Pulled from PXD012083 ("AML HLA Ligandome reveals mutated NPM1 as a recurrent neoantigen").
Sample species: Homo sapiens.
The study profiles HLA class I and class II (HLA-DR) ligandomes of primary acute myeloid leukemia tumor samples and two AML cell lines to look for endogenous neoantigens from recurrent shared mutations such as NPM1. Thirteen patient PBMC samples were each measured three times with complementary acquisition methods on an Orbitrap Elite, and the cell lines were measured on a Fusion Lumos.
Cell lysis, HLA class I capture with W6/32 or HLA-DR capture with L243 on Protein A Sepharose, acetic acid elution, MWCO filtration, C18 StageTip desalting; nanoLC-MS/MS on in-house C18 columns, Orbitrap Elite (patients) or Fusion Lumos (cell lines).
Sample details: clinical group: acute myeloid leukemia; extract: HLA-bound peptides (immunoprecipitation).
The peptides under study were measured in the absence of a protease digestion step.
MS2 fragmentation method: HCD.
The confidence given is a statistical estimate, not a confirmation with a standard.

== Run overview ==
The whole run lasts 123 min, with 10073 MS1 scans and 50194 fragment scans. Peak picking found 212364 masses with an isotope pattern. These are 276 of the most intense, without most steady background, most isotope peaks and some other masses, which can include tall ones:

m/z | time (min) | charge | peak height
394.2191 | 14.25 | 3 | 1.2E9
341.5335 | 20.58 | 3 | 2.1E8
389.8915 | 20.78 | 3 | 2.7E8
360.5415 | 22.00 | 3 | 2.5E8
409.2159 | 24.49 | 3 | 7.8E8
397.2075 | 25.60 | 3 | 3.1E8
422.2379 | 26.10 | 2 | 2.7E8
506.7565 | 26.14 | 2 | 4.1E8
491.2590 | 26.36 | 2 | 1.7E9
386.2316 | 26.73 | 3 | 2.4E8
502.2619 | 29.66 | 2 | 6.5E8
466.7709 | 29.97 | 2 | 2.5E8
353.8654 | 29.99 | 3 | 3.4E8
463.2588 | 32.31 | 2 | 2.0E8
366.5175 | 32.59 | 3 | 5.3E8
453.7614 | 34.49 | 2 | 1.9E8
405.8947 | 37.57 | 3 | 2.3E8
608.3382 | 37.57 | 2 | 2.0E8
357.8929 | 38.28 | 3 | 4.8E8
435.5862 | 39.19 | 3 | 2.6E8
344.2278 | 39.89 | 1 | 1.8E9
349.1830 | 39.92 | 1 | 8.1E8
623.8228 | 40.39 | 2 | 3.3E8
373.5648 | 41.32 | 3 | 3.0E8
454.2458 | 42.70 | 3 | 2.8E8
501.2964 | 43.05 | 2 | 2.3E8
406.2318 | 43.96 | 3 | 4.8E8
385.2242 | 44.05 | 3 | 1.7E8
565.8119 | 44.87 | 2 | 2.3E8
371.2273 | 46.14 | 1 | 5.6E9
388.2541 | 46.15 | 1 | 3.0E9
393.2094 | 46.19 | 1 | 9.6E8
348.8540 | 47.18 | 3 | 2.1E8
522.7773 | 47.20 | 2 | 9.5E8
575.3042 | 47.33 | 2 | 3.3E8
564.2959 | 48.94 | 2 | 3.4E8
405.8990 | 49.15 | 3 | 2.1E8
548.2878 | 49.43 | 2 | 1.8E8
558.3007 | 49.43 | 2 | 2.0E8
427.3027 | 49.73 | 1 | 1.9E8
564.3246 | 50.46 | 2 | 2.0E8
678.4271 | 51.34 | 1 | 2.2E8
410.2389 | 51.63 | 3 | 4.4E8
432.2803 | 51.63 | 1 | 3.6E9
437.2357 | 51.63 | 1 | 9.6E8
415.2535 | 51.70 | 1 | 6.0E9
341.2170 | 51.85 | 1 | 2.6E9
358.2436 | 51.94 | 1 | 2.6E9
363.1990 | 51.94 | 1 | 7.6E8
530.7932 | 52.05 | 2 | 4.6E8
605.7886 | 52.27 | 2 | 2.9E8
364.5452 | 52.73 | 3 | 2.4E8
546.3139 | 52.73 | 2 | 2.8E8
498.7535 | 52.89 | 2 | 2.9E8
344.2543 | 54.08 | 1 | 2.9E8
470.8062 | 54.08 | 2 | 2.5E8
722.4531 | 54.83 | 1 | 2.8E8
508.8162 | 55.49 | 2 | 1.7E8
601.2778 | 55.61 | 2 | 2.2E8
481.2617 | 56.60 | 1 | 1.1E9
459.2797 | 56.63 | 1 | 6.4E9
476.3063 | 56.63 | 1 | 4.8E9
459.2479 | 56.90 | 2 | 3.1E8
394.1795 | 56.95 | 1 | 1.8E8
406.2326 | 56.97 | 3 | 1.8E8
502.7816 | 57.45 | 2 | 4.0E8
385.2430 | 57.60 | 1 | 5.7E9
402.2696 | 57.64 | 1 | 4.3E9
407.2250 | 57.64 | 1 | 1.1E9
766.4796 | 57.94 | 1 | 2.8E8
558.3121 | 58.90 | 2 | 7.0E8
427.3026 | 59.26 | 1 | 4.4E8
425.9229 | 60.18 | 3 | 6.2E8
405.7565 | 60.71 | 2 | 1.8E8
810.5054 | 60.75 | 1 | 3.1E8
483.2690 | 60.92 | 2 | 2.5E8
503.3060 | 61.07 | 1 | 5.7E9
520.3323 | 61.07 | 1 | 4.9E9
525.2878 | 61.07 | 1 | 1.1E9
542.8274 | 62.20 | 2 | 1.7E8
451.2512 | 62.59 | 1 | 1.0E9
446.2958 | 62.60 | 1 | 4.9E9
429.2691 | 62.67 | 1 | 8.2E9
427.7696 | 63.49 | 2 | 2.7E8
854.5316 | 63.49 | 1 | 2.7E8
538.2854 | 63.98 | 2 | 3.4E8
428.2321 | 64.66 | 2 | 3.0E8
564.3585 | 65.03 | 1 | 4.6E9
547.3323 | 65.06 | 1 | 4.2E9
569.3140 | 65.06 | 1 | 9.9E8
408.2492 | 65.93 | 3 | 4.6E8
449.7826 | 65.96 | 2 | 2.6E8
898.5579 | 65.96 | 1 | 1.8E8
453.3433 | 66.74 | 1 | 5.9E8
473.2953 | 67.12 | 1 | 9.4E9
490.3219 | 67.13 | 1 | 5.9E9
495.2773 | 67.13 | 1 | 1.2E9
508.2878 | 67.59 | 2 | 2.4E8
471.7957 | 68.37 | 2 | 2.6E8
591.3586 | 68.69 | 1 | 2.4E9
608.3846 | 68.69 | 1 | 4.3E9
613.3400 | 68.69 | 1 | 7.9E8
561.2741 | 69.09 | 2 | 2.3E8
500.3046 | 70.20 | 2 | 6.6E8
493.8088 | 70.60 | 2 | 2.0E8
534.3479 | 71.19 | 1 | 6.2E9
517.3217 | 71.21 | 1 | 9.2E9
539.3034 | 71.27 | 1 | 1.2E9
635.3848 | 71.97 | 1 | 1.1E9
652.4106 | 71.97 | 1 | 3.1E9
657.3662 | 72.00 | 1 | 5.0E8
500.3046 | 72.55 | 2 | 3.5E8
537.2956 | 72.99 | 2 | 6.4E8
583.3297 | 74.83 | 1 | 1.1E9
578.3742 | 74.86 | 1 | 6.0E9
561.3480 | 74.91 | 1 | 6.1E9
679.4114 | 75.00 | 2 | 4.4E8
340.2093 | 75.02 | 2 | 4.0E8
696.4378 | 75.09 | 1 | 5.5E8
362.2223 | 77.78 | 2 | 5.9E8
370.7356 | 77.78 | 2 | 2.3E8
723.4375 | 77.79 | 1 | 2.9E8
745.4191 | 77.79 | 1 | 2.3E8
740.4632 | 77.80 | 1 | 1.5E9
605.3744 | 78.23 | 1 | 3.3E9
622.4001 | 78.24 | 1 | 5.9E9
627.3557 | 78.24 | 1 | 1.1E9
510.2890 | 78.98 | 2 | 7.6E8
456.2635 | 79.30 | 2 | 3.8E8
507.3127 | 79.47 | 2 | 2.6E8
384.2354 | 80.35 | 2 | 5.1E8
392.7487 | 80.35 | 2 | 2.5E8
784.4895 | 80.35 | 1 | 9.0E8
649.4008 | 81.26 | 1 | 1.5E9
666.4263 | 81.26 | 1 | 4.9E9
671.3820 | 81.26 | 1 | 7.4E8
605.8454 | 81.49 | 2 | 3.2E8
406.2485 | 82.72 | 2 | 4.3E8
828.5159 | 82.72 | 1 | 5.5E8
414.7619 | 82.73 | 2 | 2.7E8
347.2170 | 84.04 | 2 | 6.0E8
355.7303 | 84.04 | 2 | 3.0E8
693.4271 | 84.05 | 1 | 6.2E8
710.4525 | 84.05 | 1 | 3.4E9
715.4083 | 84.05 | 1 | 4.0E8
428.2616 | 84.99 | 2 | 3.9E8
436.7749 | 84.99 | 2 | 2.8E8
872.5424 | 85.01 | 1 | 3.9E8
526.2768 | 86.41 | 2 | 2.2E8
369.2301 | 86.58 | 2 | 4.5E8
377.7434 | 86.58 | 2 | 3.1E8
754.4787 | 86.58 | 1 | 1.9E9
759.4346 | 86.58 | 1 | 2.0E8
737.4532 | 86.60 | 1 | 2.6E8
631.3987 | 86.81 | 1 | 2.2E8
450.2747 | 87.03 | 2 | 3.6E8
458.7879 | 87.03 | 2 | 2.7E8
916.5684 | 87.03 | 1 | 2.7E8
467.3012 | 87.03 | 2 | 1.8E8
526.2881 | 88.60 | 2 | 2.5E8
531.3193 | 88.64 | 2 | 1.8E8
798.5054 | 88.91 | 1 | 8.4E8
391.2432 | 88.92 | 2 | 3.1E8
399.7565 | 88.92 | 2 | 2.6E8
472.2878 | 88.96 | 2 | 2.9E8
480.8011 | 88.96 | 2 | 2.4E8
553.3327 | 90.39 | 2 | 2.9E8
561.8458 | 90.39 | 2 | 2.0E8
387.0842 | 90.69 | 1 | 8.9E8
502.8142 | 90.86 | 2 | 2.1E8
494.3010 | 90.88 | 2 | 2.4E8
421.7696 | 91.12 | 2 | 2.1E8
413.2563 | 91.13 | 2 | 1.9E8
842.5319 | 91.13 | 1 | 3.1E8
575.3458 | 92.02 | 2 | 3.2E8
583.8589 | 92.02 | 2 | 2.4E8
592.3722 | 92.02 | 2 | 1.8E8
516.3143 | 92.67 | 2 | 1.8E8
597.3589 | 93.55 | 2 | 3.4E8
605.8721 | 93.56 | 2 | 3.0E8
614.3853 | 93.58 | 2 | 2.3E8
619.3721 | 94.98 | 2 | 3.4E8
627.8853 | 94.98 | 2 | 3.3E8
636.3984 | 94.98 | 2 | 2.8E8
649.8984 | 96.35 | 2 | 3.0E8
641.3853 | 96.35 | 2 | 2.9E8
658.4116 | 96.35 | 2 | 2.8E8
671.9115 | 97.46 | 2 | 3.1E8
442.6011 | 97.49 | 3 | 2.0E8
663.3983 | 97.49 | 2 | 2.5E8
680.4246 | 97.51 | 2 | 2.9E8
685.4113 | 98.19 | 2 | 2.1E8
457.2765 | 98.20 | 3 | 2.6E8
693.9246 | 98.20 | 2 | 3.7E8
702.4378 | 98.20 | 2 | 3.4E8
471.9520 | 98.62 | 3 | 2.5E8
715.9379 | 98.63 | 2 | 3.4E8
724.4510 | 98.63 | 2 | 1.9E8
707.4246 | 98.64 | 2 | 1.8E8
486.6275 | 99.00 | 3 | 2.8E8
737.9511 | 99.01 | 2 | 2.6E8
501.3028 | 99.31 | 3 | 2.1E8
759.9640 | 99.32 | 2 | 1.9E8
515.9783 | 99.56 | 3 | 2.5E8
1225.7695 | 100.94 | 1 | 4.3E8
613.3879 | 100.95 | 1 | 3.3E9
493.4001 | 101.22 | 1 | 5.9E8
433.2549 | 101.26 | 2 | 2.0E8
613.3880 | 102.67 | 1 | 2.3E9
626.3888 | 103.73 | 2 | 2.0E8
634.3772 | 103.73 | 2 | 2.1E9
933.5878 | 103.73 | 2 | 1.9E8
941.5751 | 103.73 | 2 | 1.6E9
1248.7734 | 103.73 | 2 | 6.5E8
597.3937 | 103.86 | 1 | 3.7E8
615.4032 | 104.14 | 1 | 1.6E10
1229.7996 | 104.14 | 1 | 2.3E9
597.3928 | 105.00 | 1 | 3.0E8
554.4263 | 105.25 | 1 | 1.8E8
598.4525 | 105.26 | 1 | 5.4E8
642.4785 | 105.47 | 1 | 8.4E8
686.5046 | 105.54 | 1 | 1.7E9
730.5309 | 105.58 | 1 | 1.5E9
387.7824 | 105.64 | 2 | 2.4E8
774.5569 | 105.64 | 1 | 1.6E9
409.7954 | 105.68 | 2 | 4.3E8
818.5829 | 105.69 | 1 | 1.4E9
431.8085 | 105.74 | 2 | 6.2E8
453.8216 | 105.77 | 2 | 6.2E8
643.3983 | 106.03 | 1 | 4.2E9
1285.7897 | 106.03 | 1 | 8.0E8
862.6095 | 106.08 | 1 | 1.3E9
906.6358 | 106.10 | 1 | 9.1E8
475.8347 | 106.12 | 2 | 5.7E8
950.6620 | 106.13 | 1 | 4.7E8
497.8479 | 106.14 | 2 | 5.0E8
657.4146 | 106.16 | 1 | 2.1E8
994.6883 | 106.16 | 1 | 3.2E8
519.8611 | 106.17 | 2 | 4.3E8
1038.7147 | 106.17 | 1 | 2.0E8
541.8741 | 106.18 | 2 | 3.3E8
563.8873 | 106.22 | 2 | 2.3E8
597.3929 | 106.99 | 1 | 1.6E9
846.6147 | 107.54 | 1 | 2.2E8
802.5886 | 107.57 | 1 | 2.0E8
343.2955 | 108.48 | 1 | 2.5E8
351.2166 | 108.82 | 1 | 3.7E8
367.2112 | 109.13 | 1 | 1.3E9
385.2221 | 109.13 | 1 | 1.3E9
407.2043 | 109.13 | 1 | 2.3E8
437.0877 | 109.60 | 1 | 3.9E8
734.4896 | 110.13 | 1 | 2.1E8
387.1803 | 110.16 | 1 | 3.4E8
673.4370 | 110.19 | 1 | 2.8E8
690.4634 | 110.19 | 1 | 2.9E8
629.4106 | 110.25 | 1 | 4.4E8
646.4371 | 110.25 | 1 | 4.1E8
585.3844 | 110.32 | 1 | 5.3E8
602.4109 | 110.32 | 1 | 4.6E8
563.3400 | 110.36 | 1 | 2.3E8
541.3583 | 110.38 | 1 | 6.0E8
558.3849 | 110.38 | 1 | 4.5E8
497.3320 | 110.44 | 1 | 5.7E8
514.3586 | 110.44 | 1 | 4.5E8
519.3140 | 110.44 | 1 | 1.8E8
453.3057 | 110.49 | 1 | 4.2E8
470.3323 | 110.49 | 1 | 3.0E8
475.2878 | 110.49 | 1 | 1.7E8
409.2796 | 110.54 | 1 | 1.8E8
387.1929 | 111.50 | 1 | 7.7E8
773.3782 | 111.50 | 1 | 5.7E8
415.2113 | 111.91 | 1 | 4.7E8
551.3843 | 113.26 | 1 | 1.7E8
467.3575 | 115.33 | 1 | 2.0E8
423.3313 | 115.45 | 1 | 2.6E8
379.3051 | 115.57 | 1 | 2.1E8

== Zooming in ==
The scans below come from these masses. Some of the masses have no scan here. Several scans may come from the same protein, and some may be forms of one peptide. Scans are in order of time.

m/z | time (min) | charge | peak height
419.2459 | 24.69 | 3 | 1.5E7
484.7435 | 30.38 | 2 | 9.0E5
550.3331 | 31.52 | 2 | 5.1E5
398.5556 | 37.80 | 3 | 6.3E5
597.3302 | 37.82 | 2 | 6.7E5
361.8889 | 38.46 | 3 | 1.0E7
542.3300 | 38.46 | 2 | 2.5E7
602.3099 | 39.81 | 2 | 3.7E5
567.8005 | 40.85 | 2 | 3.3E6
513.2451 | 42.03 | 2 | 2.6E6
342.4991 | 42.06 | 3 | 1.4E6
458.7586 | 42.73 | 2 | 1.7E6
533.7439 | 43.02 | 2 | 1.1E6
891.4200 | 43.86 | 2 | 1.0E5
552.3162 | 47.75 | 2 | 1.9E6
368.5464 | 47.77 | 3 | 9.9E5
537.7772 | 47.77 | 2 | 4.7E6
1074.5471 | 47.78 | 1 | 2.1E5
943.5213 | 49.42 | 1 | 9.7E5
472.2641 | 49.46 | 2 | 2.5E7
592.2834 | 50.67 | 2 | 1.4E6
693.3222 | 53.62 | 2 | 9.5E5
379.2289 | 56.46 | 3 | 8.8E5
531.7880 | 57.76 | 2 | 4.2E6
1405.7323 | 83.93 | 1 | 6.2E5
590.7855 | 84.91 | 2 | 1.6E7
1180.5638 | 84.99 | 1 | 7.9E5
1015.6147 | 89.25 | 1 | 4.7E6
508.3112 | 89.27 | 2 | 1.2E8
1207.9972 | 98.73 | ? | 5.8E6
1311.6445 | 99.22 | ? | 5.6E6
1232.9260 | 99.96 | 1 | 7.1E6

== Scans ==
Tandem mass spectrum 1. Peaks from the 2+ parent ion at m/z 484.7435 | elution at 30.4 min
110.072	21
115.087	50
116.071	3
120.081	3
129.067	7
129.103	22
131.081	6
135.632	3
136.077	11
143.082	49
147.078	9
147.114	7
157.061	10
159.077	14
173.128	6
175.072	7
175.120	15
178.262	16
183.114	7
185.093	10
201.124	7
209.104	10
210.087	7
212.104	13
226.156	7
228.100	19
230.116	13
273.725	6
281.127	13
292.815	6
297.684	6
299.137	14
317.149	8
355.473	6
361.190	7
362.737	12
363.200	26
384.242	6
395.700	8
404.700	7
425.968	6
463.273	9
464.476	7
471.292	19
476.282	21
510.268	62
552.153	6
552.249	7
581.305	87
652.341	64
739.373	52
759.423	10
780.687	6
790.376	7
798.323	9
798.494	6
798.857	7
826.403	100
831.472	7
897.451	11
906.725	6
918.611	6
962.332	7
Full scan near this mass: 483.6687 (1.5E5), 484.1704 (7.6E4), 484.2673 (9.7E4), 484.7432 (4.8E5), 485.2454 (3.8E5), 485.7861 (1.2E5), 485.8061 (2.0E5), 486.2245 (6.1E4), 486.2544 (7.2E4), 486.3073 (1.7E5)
Assigned peaks: [(175.120, "y1"), (363.200, "y3"), (510.268, "y4"), (581.305, "y5"), (652.341, "y6"), (739.373, "y7"), (826.403, "y8"), (897.451, "y9"), (143.082, "b2"), (230.116, "b3"), (317.149, "b4"), (361.190, "y7-H2O²⁺"), (404.700, "y8-H2O²⁺"), (212.104, "b3-H2O"), (299.137, "b4-H2O"), (115.087, "a2"), (131.081, "int(AS-CO)"), (147.078, "int(SS-CO)"), (157.061, "int(SS-H2O)"), (159.077, "int(AS)"), (175.072, "int(SS)"), (120.081, "imm. F")]
Suggested sequence: AASSAAFSTR (0.99)

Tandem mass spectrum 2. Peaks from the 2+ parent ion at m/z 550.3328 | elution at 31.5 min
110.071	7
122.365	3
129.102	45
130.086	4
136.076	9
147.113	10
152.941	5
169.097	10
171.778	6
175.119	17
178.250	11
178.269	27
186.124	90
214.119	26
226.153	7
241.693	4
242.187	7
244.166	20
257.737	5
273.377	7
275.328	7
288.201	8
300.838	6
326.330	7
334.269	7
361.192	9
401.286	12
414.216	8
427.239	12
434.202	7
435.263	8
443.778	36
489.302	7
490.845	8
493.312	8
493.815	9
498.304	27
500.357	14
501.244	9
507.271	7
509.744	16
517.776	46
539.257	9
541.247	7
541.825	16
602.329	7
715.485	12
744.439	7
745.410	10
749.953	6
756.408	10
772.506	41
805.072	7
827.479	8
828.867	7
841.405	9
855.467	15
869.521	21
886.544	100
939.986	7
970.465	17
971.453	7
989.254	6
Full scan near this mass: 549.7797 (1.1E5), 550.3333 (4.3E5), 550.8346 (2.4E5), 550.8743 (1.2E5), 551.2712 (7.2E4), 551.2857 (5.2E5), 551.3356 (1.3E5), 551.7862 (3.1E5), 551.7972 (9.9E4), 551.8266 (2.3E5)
Assigned peaks: [(175.119, "y1"), (288.201, "y2"), (401.286, "y3"), (500.357, "y4"), (715.485, "y6"), (772.506, "y7"), (886.544, "y8"), (443.778, "y8²⁺"), (493.312, "y9²⁺"), (214.119, "b2"), (869.521, "y8-NH3"), (435.263, "y8-NH3²⁺"), (186.124, "a2"), (541.825, "parent-NH3²⁺"), (493.815, "y9²⁺ isotope")]
Suggested sequence: NVNGSKVIIR (0.99)

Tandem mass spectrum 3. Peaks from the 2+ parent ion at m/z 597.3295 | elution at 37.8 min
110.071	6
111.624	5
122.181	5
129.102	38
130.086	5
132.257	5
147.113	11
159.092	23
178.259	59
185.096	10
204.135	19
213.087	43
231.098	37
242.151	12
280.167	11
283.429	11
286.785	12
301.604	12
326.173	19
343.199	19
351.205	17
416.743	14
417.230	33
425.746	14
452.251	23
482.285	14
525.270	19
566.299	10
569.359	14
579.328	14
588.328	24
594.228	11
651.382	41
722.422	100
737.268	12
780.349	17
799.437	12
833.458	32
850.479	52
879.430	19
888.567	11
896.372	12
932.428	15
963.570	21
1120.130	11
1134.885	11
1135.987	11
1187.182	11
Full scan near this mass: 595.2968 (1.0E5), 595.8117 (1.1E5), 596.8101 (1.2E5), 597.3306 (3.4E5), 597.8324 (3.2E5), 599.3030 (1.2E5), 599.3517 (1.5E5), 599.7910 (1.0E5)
Assigned peaks: [(147.113, "y1"), (204.135, "y2"), (351.205, "y3"), (452.251, "y4"), (651.382, "y6"), (722.422, "y7"), (850.479, "y8"), (425.746, "y8²⁺"), (963.570, "y9"), (482.285, "y9²⁺"), (231.098, "b2"), (129.102, "y1-H2O"), (130.086, "y1-NH3"), (833.458, "y8-NH3"), (416.743, "y8-H2O²⁺"), (417.230, "y8-NH3²⁺"), (213.087, "b2-H2O"), (326.173, "b3-H2O"), (525.270, "b5-H2O"), (588.328, "parent-H2O²⁺"), (242.151, "int(IQ)"), (343.199, "int(TIQ)")]
Suggested sequence: ETIQAAKTFGK (0.99)

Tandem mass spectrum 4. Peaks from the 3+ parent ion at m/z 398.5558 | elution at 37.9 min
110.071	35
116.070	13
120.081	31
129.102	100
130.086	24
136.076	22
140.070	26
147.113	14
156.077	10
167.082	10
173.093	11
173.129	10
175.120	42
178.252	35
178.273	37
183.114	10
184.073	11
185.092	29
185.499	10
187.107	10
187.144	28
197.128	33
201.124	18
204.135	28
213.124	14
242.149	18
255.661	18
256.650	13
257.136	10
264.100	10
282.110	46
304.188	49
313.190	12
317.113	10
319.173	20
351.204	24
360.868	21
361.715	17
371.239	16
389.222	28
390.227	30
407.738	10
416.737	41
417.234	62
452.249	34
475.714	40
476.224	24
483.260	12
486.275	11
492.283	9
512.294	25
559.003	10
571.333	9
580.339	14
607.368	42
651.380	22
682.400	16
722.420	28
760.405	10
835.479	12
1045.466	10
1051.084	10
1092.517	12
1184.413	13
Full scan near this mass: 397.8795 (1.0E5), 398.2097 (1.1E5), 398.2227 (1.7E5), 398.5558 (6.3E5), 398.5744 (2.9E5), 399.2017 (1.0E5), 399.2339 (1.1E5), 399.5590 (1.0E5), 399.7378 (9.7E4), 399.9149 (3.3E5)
Same neutral mass as scan 3, at another charge and at about the same time. The peaks in common include that scan's y1, y2, y3, y4, y6 and y7.
Assigned peaks: [(147.113, "y1"), (204.135, "y2"), (351.204, "y3"), (452.249, "y4"), (580.339, "y5"), (651.380, "y6"), (722.420, "y7"), (361.715, "y7²⁺"), (129.102, "y1-H2O"), (130.086, "y1-NH3"), (187.107, "y2-NH3"), (416.737, "y8-H2O²⁺"), (417.234, "y8-NH3²⁺"), (313.190, "int(IQA)"), (120.081, "imm. F")]
Suggested sequence: ETIQAAKTFGK (0.99)

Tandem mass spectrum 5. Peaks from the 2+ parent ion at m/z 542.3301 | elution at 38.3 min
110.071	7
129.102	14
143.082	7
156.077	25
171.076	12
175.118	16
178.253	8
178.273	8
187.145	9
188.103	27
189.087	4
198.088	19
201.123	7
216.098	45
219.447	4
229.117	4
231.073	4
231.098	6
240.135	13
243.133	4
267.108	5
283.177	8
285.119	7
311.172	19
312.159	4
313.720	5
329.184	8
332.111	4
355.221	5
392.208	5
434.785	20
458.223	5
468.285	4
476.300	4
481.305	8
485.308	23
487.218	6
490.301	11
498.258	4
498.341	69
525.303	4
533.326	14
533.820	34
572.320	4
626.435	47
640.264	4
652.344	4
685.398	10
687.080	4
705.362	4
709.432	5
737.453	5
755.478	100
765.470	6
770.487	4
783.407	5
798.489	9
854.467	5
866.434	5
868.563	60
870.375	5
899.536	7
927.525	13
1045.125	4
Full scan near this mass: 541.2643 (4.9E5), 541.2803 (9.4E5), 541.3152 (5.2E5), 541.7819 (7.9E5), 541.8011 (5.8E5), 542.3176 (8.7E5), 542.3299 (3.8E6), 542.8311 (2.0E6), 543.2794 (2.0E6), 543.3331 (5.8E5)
Assigned peaks: [(175.118, "y1"), (498.341, "y4"), (626.435, "y5"), (313.720, "y5²⁺"), (755.478, "y6"), (868.563, "y7"), (434.785, "y7²⁺"), (485.308, "y8²⁺"), (216.098, "b2"), (329.184, "b3"), (458.223, "b4"), (476.300, "y8-H2O²⁺"), (198.088, "b2-H2O"), (311.172, "b3-H2O"), (312.159, "b3-NH3"), (188.103, "a2"), (533.326, "parent-H2O²⁺"), (533.820, "parent-NH3²⁺"), (243.133, "int(IE)"), (468.285, "int(IEKP)")]
Suggested sequence: NTIEKPILR (0.99)

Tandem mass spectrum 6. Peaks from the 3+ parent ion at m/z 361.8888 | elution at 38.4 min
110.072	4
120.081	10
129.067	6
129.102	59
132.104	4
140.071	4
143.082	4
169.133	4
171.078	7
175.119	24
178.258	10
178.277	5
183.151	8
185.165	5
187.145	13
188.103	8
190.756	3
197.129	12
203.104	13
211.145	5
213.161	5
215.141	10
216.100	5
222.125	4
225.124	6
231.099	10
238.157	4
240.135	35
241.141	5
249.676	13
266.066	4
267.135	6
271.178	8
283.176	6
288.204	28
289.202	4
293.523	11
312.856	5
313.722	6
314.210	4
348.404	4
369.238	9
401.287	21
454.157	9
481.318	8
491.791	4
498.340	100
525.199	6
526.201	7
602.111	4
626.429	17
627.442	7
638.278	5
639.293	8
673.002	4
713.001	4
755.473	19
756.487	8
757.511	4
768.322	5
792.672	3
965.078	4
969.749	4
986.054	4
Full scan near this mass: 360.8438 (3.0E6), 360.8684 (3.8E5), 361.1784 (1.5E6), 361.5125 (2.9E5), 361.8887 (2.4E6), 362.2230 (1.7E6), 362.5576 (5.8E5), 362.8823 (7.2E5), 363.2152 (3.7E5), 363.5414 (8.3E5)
The same neutral mass as scan 5, at another charge and at about the same time. The peaks in common include scan 5's b2, y1, y4, y5, y5²⁺ and y6.
Assigned peaks: [(175.119, "y1"), (288.204, "y2"), (401.287, "y3"), (498.340, "y4"), (249.676, "y4²⁺"), (626.429, "y5"), (313.722, "y5²⁺"), (755.473, "y6"), (216.100, "b2"), (271.178, "y2-NH3"), (481.318, "y4-NH3"), (369.238, "y6-H2O²⁺"), (188.103, "a2"), (183.151, "int(PI-CO)"), (187.145, "int(TI-CO)"), (197.129, "int(TI-H2O)"), (211.145, "int(PI)"), (215.141, "int(TI)")]
Suggested sequence: NTIEKPILR (0.99)

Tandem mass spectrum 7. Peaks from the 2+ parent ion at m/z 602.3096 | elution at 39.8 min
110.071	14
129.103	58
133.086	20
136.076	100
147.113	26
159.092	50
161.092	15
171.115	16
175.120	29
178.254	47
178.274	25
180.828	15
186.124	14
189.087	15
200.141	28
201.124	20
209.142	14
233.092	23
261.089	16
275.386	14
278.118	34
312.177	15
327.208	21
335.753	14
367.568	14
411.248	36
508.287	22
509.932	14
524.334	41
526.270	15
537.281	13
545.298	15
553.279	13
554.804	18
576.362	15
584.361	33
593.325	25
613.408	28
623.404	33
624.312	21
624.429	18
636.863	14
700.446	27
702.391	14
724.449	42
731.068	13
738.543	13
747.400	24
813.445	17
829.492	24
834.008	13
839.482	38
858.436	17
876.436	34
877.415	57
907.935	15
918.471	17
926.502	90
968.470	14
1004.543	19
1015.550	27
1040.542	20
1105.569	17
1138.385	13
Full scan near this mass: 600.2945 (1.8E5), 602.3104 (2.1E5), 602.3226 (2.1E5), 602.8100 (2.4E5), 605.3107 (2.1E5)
Assigned peaks: [(175.120, "y1"), (312.177, "y2"), (411.248, "y3"), (524.334, "y4"), (623.404, "y5"), (724.449, "y6"), (839.482, "y7"), (926.502, "y8"), (1040.542, "y9"), (278.118, "b2"), (261.089, "b2-NH3"), (110.071, "imm. H"), (136.076, "imm. Y")]
Suggested sequence: YNSDTVLVHR (0.99)

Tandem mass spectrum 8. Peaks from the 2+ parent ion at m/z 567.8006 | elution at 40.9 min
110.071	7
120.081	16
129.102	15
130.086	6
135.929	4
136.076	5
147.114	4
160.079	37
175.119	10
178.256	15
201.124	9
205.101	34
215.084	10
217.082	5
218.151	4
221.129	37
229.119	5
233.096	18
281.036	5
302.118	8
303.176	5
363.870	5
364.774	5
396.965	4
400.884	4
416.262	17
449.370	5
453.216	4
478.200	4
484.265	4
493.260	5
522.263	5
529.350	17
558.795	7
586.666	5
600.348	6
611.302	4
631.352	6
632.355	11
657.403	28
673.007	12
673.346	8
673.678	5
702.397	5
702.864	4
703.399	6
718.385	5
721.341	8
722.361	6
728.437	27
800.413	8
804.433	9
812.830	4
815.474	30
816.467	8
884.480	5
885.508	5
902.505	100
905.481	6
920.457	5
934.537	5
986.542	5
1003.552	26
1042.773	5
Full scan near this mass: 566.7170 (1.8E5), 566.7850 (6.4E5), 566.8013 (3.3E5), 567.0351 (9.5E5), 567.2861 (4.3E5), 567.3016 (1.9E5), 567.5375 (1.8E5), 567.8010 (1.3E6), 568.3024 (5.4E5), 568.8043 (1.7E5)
Assigned peaks: [(175.119, "y1"), (303.176, "y2"), (416.262, "y3"), (529.350, "y4"), (657.403, "y5"), (728.437, "y6"), (815.474, "y7"), (902.505, "y8"), (1003.552, "y9"), (233.096, "b2"), (478.200, "b5"), (215.084, "b2-H2O"), (302.118, "b3-H2O"), (205.101, "a2"), (558.795, "parent-H2O²⁺")]
Suggested sequence: MTSSAQIIQR (0.99)

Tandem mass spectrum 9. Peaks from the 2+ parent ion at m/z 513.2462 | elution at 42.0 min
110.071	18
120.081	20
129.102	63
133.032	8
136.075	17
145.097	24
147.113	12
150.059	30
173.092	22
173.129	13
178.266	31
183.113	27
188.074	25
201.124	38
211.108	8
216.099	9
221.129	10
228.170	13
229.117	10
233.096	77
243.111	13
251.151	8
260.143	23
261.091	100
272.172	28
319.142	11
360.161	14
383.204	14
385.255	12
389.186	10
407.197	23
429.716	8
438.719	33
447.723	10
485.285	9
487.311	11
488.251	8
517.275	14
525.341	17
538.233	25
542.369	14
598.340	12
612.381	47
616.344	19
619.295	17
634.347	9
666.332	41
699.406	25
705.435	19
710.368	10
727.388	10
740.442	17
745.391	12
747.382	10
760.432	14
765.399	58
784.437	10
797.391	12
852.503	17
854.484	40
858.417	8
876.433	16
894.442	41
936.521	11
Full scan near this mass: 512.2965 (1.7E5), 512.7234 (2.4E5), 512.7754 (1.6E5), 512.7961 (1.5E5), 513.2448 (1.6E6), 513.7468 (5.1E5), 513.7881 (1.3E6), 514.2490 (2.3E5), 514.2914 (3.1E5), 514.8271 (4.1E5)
Assigned peaks: [(150.059, "y1"), (407.197, "y3"), (538.233, "y4"), (666.332, "y5"), (765.399, "y6"), (383.204, "y6²⁺"), (894.442, "y7"), (447.723, "y7²⁺"), (261.091, "b2"), (360.161, "b3"), (488.251, "b4"), (619.295, "b5"), (747.382, "b6"), (876.433, "b7"), (438.719, "b7²⁺"), (389.186, "y3-H2O"), (858.417, "b7-H2O"), (429.716, "b7-H2O²⁺"), (233.096, "a2"), (201.124, "int(EV-CO)"), (211.108, "int(EV-H2O)"), (228.170, "int(VK)"), (229.117, "int(EV)"), (260.143, "int(KM)")]
Suggested sequence: MEVKMKEM (0.99)

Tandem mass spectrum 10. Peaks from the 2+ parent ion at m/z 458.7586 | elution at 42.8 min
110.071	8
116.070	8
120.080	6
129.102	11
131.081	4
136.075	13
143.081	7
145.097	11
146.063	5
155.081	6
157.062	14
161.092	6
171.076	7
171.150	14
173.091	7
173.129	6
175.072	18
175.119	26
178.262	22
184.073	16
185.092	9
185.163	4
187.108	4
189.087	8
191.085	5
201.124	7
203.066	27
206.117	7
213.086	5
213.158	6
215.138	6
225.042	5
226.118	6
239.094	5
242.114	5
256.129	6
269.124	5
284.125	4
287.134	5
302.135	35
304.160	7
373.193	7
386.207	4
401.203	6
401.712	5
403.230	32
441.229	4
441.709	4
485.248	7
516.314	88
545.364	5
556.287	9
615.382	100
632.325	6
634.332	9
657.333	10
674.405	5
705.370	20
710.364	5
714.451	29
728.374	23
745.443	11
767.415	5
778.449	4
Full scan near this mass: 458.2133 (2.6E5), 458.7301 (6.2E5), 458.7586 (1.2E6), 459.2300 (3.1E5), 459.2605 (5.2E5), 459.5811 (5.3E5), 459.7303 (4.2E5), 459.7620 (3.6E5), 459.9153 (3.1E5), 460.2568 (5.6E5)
Assigned peaks: [(175.119, "y1"), (304.160, "y2"), (403.230, "y3"), (516.314, "y4"), (615.382, "y5"), (714.451, "y6"), (203.066, "b2"), (302.135, "b3"), (401.203, "b4"), (287.134, "y2-NH3"), (386.207, "y3-NH3"), (284.125, "b3-H2O"), (175.072, "a2"), (185.163, "int(VI-CO)"), (213.158, "int(VI)")]
Suggested sequence: SDVVIVER (0.99)

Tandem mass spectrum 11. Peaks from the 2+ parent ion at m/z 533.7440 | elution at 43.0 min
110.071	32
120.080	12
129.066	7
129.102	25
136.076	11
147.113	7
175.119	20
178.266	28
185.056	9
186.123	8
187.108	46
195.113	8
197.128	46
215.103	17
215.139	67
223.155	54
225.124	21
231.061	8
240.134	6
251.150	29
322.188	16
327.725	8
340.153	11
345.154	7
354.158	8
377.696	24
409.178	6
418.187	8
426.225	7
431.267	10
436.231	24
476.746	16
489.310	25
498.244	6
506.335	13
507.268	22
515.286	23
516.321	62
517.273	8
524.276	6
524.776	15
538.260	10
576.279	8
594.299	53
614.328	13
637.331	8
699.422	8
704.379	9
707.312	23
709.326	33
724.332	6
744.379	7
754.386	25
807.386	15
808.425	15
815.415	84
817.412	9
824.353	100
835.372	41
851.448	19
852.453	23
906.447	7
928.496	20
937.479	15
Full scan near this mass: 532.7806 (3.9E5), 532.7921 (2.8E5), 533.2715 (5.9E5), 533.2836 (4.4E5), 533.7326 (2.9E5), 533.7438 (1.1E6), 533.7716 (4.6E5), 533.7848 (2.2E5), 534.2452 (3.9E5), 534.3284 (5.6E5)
Assigned peaks: [(175.119, "y1"), (322.188, "y2"), (436.231, "y3"), (507.268, "y4"), (594.299, "y5"), (709.326, "y6"), (824.353, "y7"), (225.124, "b2-H2O"), (340.153, "b3-H2O"), (215.139, "a2"), (120.080, "imm. F")]
Suggested sequence: EIDDSANFR (0.99)

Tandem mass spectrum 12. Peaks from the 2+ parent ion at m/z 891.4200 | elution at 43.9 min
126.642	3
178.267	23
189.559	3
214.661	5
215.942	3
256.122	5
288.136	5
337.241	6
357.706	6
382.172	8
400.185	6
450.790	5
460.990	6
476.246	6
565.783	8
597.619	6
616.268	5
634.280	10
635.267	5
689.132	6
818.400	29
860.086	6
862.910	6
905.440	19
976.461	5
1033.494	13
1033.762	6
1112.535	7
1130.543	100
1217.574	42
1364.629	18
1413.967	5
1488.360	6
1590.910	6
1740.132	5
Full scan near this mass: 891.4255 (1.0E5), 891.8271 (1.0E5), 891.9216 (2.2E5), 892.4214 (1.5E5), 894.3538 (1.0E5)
Assigned peaks: [(818.400, "y8"), (905.440, "y9"), (976.461, "y10"), (1033.494, "y11"), (1130.543, "y12"), (565.783, "y12²⁺"), (1217.574, "y13"), (1364.629, "y14"), (1112.535, "y12-H2O"), (400.185, "b5-H2O"), (634.280, "b7-H2O")]
Suggested sequence: TGTGTFSPGASPGSEARTT (0.90)

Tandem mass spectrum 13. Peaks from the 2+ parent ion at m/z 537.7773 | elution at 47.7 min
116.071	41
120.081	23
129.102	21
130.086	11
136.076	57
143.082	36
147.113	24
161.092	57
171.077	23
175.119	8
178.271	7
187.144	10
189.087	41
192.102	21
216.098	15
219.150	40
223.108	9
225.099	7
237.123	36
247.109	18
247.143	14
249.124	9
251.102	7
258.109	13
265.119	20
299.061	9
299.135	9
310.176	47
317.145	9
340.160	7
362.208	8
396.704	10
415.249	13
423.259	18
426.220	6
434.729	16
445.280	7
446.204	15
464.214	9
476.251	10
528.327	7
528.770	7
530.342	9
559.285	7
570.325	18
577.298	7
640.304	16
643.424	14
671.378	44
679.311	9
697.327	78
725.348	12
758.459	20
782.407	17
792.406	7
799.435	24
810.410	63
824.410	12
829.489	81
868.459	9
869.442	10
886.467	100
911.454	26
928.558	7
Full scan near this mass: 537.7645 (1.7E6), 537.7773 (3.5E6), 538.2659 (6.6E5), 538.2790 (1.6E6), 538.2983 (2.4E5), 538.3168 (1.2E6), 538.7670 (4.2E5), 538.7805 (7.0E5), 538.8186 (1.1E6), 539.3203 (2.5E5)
Assigned peaks: [(147.113, "y1"), (310.176, "y2"), (423.259, "y3"), (570.325, "y4"), (671.378, "y5"), (799.435, "y6"), (886.467, "y7"), (189.087, "b2"), (129.102, "y1-H2O"), (130.086, "y1-NH3"), (782.407, "y6-NH3"), (868.459, "y7-H2O"), (869.442, "y7-NH3"), (434.729, "y7-H2O²⁺"), (171.077, "b2-H2O"), (258.109, "b3-H2O"), (161.092, "a2"), (528.770, "parent-H2O²⁺"), (216.098, "int(SQ)"), (249.124, "int(TF)"), (299.135, "int(TSQ-H2O)"), (317.145, "int(TSQ)"), (362.208, "int(TFI)"), (464.214, "int(SQTF)"), (120.081, "imm. F"), (136.076, "imm. Y")]
Suggested sequence: STSQTFIYK (0.99)

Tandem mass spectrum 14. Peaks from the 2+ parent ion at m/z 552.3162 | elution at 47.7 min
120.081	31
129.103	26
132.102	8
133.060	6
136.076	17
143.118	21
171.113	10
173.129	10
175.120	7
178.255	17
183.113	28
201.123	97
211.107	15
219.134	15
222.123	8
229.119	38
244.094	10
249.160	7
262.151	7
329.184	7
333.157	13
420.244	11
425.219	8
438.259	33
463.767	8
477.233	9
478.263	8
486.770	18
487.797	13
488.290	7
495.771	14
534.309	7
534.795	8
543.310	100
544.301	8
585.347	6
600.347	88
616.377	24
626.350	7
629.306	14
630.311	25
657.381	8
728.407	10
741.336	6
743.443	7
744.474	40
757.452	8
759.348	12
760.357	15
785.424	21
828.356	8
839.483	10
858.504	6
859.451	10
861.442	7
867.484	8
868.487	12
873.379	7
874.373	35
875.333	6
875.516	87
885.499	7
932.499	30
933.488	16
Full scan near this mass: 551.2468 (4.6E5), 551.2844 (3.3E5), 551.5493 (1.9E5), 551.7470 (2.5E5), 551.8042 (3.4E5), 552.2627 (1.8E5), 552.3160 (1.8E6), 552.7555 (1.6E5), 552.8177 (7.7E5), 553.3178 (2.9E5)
Assigned peaks: [(132.102, "y1"), (219.134, "y2"), (616.377, "y5"), (744.474, "y6"), (875.516, "y7"), (438.259, "y7²⁺"), (487.797, "y8²⁺"), (229.119, "b2"), (885.499, "b7"), (486.770, "b8²⁺"), (329.184, "y3-H2O"), (211.107, "b2-H2O"), (626.350, "b5-H2O"), (867.484, "b7-H2O"), (478.263, "b8-NH3²⁺"), (201.123, "a2"), (543.310, "parent-H2O²⁺")]
Suggested sequence: EVMKRIQSL (0.99)

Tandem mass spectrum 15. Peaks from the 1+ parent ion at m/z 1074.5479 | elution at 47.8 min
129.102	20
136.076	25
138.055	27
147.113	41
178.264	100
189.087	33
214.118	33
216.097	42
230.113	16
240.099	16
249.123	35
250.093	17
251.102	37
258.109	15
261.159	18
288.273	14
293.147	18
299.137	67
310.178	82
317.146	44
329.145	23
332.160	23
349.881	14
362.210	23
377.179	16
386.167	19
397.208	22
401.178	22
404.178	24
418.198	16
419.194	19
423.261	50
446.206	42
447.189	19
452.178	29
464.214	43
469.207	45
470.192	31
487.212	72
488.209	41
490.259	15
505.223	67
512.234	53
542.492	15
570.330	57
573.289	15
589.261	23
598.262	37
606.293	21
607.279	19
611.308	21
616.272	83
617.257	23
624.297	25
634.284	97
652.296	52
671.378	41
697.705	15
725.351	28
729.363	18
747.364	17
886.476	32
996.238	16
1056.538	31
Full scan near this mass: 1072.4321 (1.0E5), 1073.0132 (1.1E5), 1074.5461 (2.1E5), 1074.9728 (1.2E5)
The same neutral mass as scan 13, in a different charge state and at about the same time. The peaks in common include that scan's b2, y1, y2, y3, y4, y5 and y7.
Assigned peaks: [(147.113, "y1"), (310.178, "y2"), (423.261, "y3"), (570.330, "y4"), (671.378, "y5"), (886.476, "y7"), (189.087, "b2"), (404.178, "b4"), (505.223, "b5"), (652.296, "b6"), (129.102, "y1-H2O"), (386.167, "b4-H2O"), (487.212, "b5-H2O"), (634.284, "b6-H2O"), (747.364, "b7-H2O"), (624.297, "a6"), (1056.538, "parent-H2O"), (299.137, "int(TSQ-H2O)"), (317.146, "int(TSQ)"), (362.210, "int(TFI)"), (464.214, "int(SQTF)"), (136.076, "imm. Y")]
Suggested sequence: STSQTFIYK (0.99)

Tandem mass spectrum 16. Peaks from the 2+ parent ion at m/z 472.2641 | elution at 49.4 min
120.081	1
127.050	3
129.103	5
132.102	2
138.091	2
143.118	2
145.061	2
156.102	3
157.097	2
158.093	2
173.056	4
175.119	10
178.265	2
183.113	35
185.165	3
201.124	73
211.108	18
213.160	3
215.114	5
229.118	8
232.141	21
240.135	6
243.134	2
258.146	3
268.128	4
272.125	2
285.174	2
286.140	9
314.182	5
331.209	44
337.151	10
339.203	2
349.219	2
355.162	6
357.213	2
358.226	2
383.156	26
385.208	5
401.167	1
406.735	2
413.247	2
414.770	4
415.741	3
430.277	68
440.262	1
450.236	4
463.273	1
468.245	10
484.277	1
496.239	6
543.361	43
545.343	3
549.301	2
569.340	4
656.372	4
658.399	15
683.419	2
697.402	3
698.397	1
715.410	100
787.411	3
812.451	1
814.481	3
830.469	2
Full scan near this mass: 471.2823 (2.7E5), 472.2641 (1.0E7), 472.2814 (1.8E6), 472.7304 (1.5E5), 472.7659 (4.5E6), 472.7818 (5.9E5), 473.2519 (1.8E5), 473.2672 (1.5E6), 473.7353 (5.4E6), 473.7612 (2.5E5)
Assigned peaks: [(175.119, "y1"), (232.141, "y2"), (331.209, "y3"), (430.277, "y4"), (543.361, "y5"), (715.410, "y7"), (814.481, "y8"), (229.118, "b2"), (286.140, "b3"), (401.167, "b4"), (158.093, "y1-NH3"), (215.114, "y2-NH3"), (314.182, "y3-NH3"), (413.247, "y4-NH3"), (697.402, "y7-H2O"), (211.108, "b2-H2O"), (268.128, "b3-H2O"), (383.156, "b4-H2O"), (496.239, "b5-H2O"), (201.124, "a2"), (258.146, "a3"), (129.103, "int(VG-CO)"), (145.061, "int(GD-CO)"), (157.097, "int(VG)"), (173.056, "int(GD)"), (185.165, "int(IV-CO)"), (213.160, "int(IV)"), (272.125, "int(VGD)"), (385.208, "int(VGDI)")]
Suggested sequence: EVGDIVVGR (0.99)

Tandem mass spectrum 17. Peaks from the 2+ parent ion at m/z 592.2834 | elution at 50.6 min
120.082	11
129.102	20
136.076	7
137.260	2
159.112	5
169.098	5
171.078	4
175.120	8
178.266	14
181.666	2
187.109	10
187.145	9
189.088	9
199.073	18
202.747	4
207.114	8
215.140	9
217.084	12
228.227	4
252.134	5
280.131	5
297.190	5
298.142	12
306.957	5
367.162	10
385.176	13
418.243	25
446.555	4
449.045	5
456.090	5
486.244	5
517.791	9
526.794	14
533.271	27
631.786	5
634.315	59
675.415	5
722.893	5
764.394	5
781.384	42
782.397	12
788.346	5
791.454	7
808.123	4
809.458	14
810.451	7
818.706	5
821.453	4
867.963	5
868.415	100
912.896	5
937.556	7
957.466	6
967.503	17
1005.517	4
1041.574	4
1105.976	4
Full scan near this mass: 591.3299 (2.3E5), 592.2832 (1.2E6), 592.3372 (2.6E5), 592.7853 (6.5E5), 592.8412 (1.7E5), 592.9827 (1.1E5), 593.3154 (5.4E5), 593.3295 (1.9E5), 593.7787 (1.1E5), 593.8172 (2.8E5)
Assigned peaks: [(175.120, "y1"), (418.243, "y4"), (533.271, "y5"), (634.315, "y6"), (781.384, "y7"), (868.415, "y8"), (967.503, "y9"), (217.084, "b2"), (199.073, "b2-H2O"), (298.142, "b3-H2O"), (385.176, "b4-H2O"), (189.088, "a2"), (159.112, "int(SV-CO)"), (169.098, "int(SV-H2O)"), (187.109, "int(SV)"), (120.082, "imm. F")]
Suggested sequence: ESVSFTDGSVR (0.99)

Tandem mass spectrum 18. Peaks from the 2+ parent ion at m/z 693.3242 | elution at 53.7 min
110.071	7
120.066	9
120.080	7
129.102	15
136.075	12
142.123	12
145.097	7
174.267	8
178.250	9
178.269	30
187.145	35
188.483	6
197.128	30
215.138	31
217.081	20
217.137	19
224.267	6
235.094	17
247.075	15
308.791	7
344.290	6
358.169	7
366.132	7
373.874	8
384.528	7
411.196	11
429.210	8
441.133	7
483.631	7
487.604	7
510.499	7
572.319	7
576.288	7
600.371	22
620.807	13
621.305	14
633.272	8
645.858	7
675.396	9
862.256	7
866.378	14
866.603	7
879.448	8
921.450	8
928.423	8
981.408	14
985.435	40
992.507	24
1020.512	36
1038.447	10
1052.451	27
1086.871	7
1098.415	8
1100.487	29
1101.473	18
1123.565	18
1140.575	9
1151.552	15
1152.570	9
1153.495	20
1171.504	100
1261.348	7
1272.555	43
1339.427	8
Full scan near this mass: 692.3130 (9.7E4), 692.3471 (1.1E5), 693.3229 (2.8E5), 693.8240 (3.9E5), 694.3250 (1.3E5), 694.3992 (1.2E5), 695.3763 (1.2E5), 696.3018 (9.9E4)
Assigned peaks: [(120.066, "y1"), (235.094, "y2"), (366.132, "y3"), (928.423, "y8"), (985.435, "y9"), (1100.487, "y10"), (1171.504, "y11"), (1272.555, "y12"), (215.138, "b2"), (921.450, "b9"), (1020.512, "b10"), (1151.552, "b11"), (576.288, "b11²⁺"), (217.081, "y2-H2O"), (1153.495, "y11-H2O"), (197.128, "b2-H2O"), (187.145, "a2"), (1123.565, "a11"), (247.075, "int(MD)"), (136.075, "imm. Y")]
Suggested sequence: ITADGSRYGVMDT (0.99)

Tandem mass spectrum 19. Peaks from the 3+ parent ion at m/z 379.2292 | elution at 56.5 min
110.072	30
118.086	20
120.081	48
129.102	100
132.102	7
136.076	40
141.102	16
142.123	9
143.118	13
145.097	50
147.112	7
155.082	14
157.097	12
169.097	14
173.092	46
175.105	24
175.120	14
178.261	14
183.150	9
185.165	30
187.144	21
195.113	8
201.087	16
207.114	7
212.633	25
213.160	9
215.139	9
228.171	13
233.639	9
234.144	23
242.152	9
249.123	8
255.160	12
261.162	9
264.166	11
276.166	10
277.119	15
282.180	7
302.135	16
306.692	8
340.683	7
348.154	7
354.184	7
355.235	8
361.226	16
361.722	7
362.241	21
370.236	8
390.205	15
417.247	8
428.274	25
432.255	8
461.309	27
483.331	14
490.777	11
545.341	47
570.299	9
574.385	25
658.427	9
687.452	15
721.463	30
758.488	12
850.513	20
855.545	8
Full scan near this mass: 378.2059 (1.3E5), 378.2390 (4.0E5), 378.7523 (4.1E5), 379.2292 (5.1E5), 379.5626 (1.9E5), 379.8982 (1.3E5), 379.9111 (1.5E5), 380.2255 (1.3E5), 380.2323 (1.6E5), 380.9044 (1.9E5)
Assigned peaks: [(147.112, "y1"), (234.144, "y2"), (362.241, "y3"), (461.309, "y4"), (574.385, "y5"), (721.463, "y6"), (850.513, "y7"), (215.139, "b2"), (129.102, "y1-H2O"), (417.247, "y7-NH3²⁺"), (187.144, "a2"), (302.135, "int(TAE)"), (348.154, "int(AEF)"), (390.205, "int(EFL)"), (120.081, "imm. F")]
Suggested sequence: ITAEFLVKSK (0.99)

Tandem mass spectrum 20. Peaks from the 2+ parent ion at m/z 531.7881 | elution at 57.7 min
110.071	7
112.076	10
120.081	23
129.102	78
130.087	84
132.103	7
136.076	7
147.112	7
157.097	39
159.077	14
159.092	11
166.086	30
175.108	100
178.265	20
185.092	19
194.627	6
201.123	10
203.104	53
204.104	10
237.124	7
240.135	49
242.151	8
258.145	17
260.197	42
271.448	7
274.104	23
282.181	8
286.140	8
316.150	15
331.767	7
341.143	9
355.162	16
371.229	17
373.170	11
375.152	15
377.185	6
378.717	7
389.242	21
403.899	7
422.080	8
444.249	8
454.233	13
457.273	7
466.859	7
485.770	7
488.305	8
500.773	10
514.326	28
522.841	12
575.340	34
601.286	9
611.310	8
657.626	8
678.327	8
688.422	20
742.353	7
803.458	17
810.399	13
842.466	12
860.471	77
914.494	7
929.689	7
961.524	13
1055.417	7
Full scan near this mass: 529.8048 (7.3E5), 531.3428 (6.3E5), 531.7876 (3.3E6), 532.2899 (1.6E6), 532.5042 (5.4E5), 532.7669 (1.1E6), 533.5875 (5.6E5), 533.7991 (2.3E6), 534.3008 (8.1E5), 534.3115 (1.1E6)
Assigned peaks: [(132.103, "y1"), (260.197, "y2"), (389.242, "y3"), (488.305, "y4"), (575.340, "y5"), (688.422, "y6"), (803.458, "y7"), (860.471, "y8"), (961.524, "y9"), (203.104, "b2"), (375.152, "b4"), (371.229, "y3-H2O"), (842.466, "y8-H2O"), (185.092, "b2-H2O"), (175.108, "a2"), (274.104, "int(TGD)"), (286.140, "int(GDI)"), (316.150, "int(DIS)"), (373.170, "int(GDIS)"), (444.249, "int(SVEK)")]
Suggested sequence: TTGDISVEKL (0.99)

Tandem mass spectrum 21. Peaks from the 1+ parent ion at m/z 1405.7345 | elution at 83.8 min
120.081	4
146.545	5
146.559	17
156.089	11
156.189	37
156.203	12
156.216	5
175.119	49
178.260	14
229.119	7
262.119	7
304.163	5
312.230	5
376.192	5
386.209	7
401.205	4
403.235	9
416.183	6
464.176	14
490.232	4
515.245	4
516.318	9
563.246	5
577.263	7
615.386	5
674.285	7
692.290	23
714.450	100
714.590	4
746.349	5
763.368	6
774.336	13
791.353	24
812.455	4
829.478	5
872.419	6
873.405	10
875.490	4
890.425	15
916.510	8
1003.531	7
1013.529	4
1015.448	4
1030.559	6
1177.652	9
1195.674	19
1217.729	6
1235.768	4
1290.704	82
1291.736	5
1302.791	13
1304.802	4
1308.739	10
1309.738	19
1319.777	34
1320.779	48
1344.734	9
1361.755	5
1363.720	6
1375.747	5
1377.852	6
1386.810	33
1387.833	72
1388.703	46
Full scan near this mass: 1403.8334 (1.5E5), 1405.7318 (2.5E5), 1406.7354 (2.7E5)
Compared with scan 10, the neutral mass is about 489.22 Da heavier. Shared peaks include that scan's y1, y2, y3, y4, y5 and y6. Moved by the same mass: scan 10's b2 to 692.290 (b6 here), b3 to 791.353 (b7 here), b4 to 890.425 (b8 here).
Assigned peaks: [(175.119, "y1"), (304.163, "y2"), (403.235, "y3"), (516.318, "y4"), (615.386, "y5"), (714.450, "y6"), (829.478, "y7"), (916.510, "y8"), (1030.559, "y9"), (1290.704, "y11"), (229.119, "b2"), (376.192, "b3"), (490.232, "b4"), (577.263, "b5"), (692.290, "b6"), (791.353, "b7"), (890.425, "b8"), (812.455, "y7-NH3"), (1013.529, "y9-NH3"), (674.285, "b6-H2O"), (774.336, "b7-NH3"), (872.419, "b8-H2O"), (873.405, "b8-NH3"), (763.368, "a7"), (1388.703, "parent-NH3"), (262.119, "int(FN)"), (312.230, "int(VVI)"), (401.205, "int(SDVV)"), (464.176, "int(FNSD)"), (120.081, "imm. F")]
Suggested sequence: DIFNSDVVIVER (0.99)

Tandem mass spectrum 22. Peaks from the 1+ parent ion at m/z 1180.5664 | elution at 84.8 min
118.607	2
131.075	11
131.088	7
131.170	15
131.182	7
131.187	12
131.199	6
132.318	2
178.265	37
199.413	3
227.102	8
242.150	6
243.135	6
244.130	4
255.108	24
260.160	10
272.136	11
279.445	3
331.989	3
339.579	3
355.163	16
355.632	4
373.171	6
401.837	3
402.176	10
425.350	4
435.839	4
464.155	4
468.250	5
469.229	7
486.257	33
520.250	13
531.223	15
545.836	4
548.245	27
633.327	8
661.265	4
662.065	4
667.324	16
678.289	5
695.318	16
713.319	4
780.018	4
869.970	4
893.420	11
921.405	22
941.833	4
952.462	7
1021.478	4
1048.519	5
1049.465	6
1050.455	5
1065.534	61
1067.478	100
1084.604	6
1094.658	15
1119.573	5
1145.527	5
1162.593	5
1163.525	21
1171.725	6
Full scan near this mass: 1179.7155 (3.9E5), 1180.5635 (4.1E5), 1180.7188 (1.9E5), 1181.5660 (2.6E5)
Assigned peaks: [(260.160, "y2"), (486.257, "y4"), (633.327, "y5"), (1065.534, "y8"), (272.136, "b2"), (548.245, "b4"), (695.318, "b5"), (921.405, "b7"), (1049.465, "b8"), (242.150, "y2-H2O"), (468.250, "y4-H2O"), (469.229, "y4-NH3"), (1048.519, "y8-NH3"), (531.223, "b4-NH3"), (678.289, "b5-NH3"), (520.250, "a4"), (667.324, "a5"), (893.420, "a7"), (1021.478, "a8"), (1163.525, "parent-NH3"), (355.163, "int(PEQ)")]
Suggested sequence: DRFEFPEQL (0.99)

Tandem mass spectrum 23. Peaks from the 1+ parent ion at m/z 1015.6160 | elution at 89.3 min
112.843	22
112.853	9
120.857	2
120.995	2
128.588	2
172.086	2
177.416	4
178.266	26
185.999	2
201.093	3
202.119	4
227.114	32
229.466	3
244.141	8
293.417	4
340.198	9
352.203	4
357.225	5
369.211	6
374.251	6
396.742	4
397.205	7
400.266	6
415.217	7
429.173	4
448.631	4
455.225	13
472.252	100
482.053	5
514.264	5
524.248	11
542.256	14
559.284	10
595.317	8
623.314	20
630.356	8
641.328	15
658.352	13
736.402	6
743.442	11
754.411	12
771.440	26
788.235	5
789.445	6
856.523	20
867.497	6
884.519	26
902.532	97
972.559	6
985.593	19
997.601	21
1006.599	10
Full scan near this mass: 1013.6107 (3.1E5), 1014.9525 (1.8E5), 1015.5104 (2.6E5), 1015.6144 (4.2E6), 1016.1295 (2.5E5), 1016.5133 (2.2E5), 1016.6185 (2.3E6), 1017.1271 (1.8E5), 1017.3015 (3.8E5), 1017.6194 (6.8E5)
Assigned peaks: [(244.141, "b2"), (357.225, "b3"), (472.252, "b4"), (559.284, "b5"), (658.352, "b6"), (771.440, "b7"), (884.519, "b8"), (455.225, "b4-NH3"), (542.256, "b5-NH3"), (641.328, "b6-NH3"), (754.411, "b7-NH3"), (867.497, "b8-NH3"), (630.356, "a6"), (743.442, "a7"), (856.523, "a8"), (997.601, "parent-H2O"), (415.217, "int(LDSV)")]
Suggested sequence: SRLDSVLLL (0.99)

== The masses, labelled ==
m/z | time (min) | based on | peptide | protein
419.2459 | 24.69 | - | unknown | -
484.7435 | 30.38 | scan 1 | AASSAAFSTR | PKN1
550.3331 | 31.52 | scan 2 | NVNGSKVIIR | CHAF1A
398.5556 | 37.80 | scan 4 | ETIQAAKTFGK | CDC7
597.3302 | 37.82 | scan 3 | ETIQAAKTFGK | CDC7
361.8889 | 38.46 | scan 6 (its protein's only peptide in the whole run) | NTIEKPILR | SENP7 (rests on one peptide)
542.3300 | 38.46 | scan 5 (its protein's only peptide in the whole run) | NTIEKPILR | SENP7 (rests on one peptide)
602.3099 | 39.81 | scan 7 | YNSDTVLVHR | KDM1A
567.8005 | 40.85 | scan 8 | MTSSAQIIQR | RBM7
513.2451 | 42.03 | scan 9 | MEVKMKEM | THAP11
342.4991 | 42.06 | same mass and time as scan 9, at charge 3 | MEVKMKEM | THAP11
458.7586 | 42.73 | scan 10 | SDVVIVER | CHAF1A
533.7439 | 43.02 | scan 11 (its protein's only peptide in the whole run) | EIDDSANFR | EMC10 (rests on one peptide)
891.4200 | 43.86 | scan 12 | TGTGTFSPGASPGSEARTT | PKN1
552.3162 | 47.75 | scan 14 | EVMKRIQSL | USP7
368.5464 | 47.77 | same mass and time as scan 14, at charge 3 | EVMKRIQSL | USP7
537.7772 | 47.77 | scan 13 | STSQTFIYK | KDM1A
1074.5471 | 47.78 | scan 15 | STSQTFIYK | KDM1A
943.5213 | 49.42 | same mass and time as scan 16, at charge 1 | EVGDIVVGR | EXOSC2
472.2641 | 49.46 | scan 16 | EVGDIVVGR | EXOSC2
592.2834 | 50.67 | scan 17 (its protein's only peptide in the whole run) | ESVSFTDGSVR | YTHDC1 (rests on one peptide)
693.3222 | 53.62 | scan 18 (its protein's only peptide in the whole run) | ITADGSRYGVMDT | DHRS7B (rests on one peptide)
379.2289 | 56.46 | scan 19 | ITAEFLVKSK | KDM1A
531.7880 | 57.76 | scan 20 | TTGDISVEKL | PKN1
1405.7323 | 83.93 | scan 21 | DIFNSDVVIVER | CHAF1A
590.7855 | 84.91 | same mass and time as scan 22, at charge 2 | DRFEFPEQL | USP7
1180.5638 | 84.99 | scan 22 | DRFEFPEQL | USP7
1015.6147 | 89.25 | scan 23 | SRLDSVLLL | EXOSC2
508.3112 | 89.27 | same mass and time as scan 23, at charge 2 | SRLDSVLLL | EXOSC2
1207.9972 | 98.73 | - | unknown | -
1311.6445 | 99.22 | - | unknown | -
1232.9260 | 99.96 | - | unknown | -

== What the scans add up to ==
- Scans 1, 12 and 20: 3 peptides of Serine/threonine-protein kinase N1 (PKN1, Q16512). These scans cover residues 294-303 and 527-553 of its 942 residues.
- Scans 2, 10 and 21: 3 peptides of Chromatin assembly factor 1 subunit A (CHAF1A, Q13111). These scans cover residues 531-542 and 746-755 of its 956 residues.
- Scans 7, 13, 15 and 19: 3 peptides of Lysine-specific histone demethylase 1A (KDM1A, O60341). These scans cover residues 242-251, 474-483 and 609-617 of its 852 residues.
- Scans 14 and 22: 2 peptides of Ubiquitin carboxyl-terminal hydrolase 7 (USP7, Q93009). These scans cover residues 423-431 and 1019-1027 of its 1102 residues.
- Scans 16 and 23: 2 peptides of Exosome complex component RRP4 (EXOSC2, Q13868). These scans cover residues 79-87 and 102-110 of its 293 residues.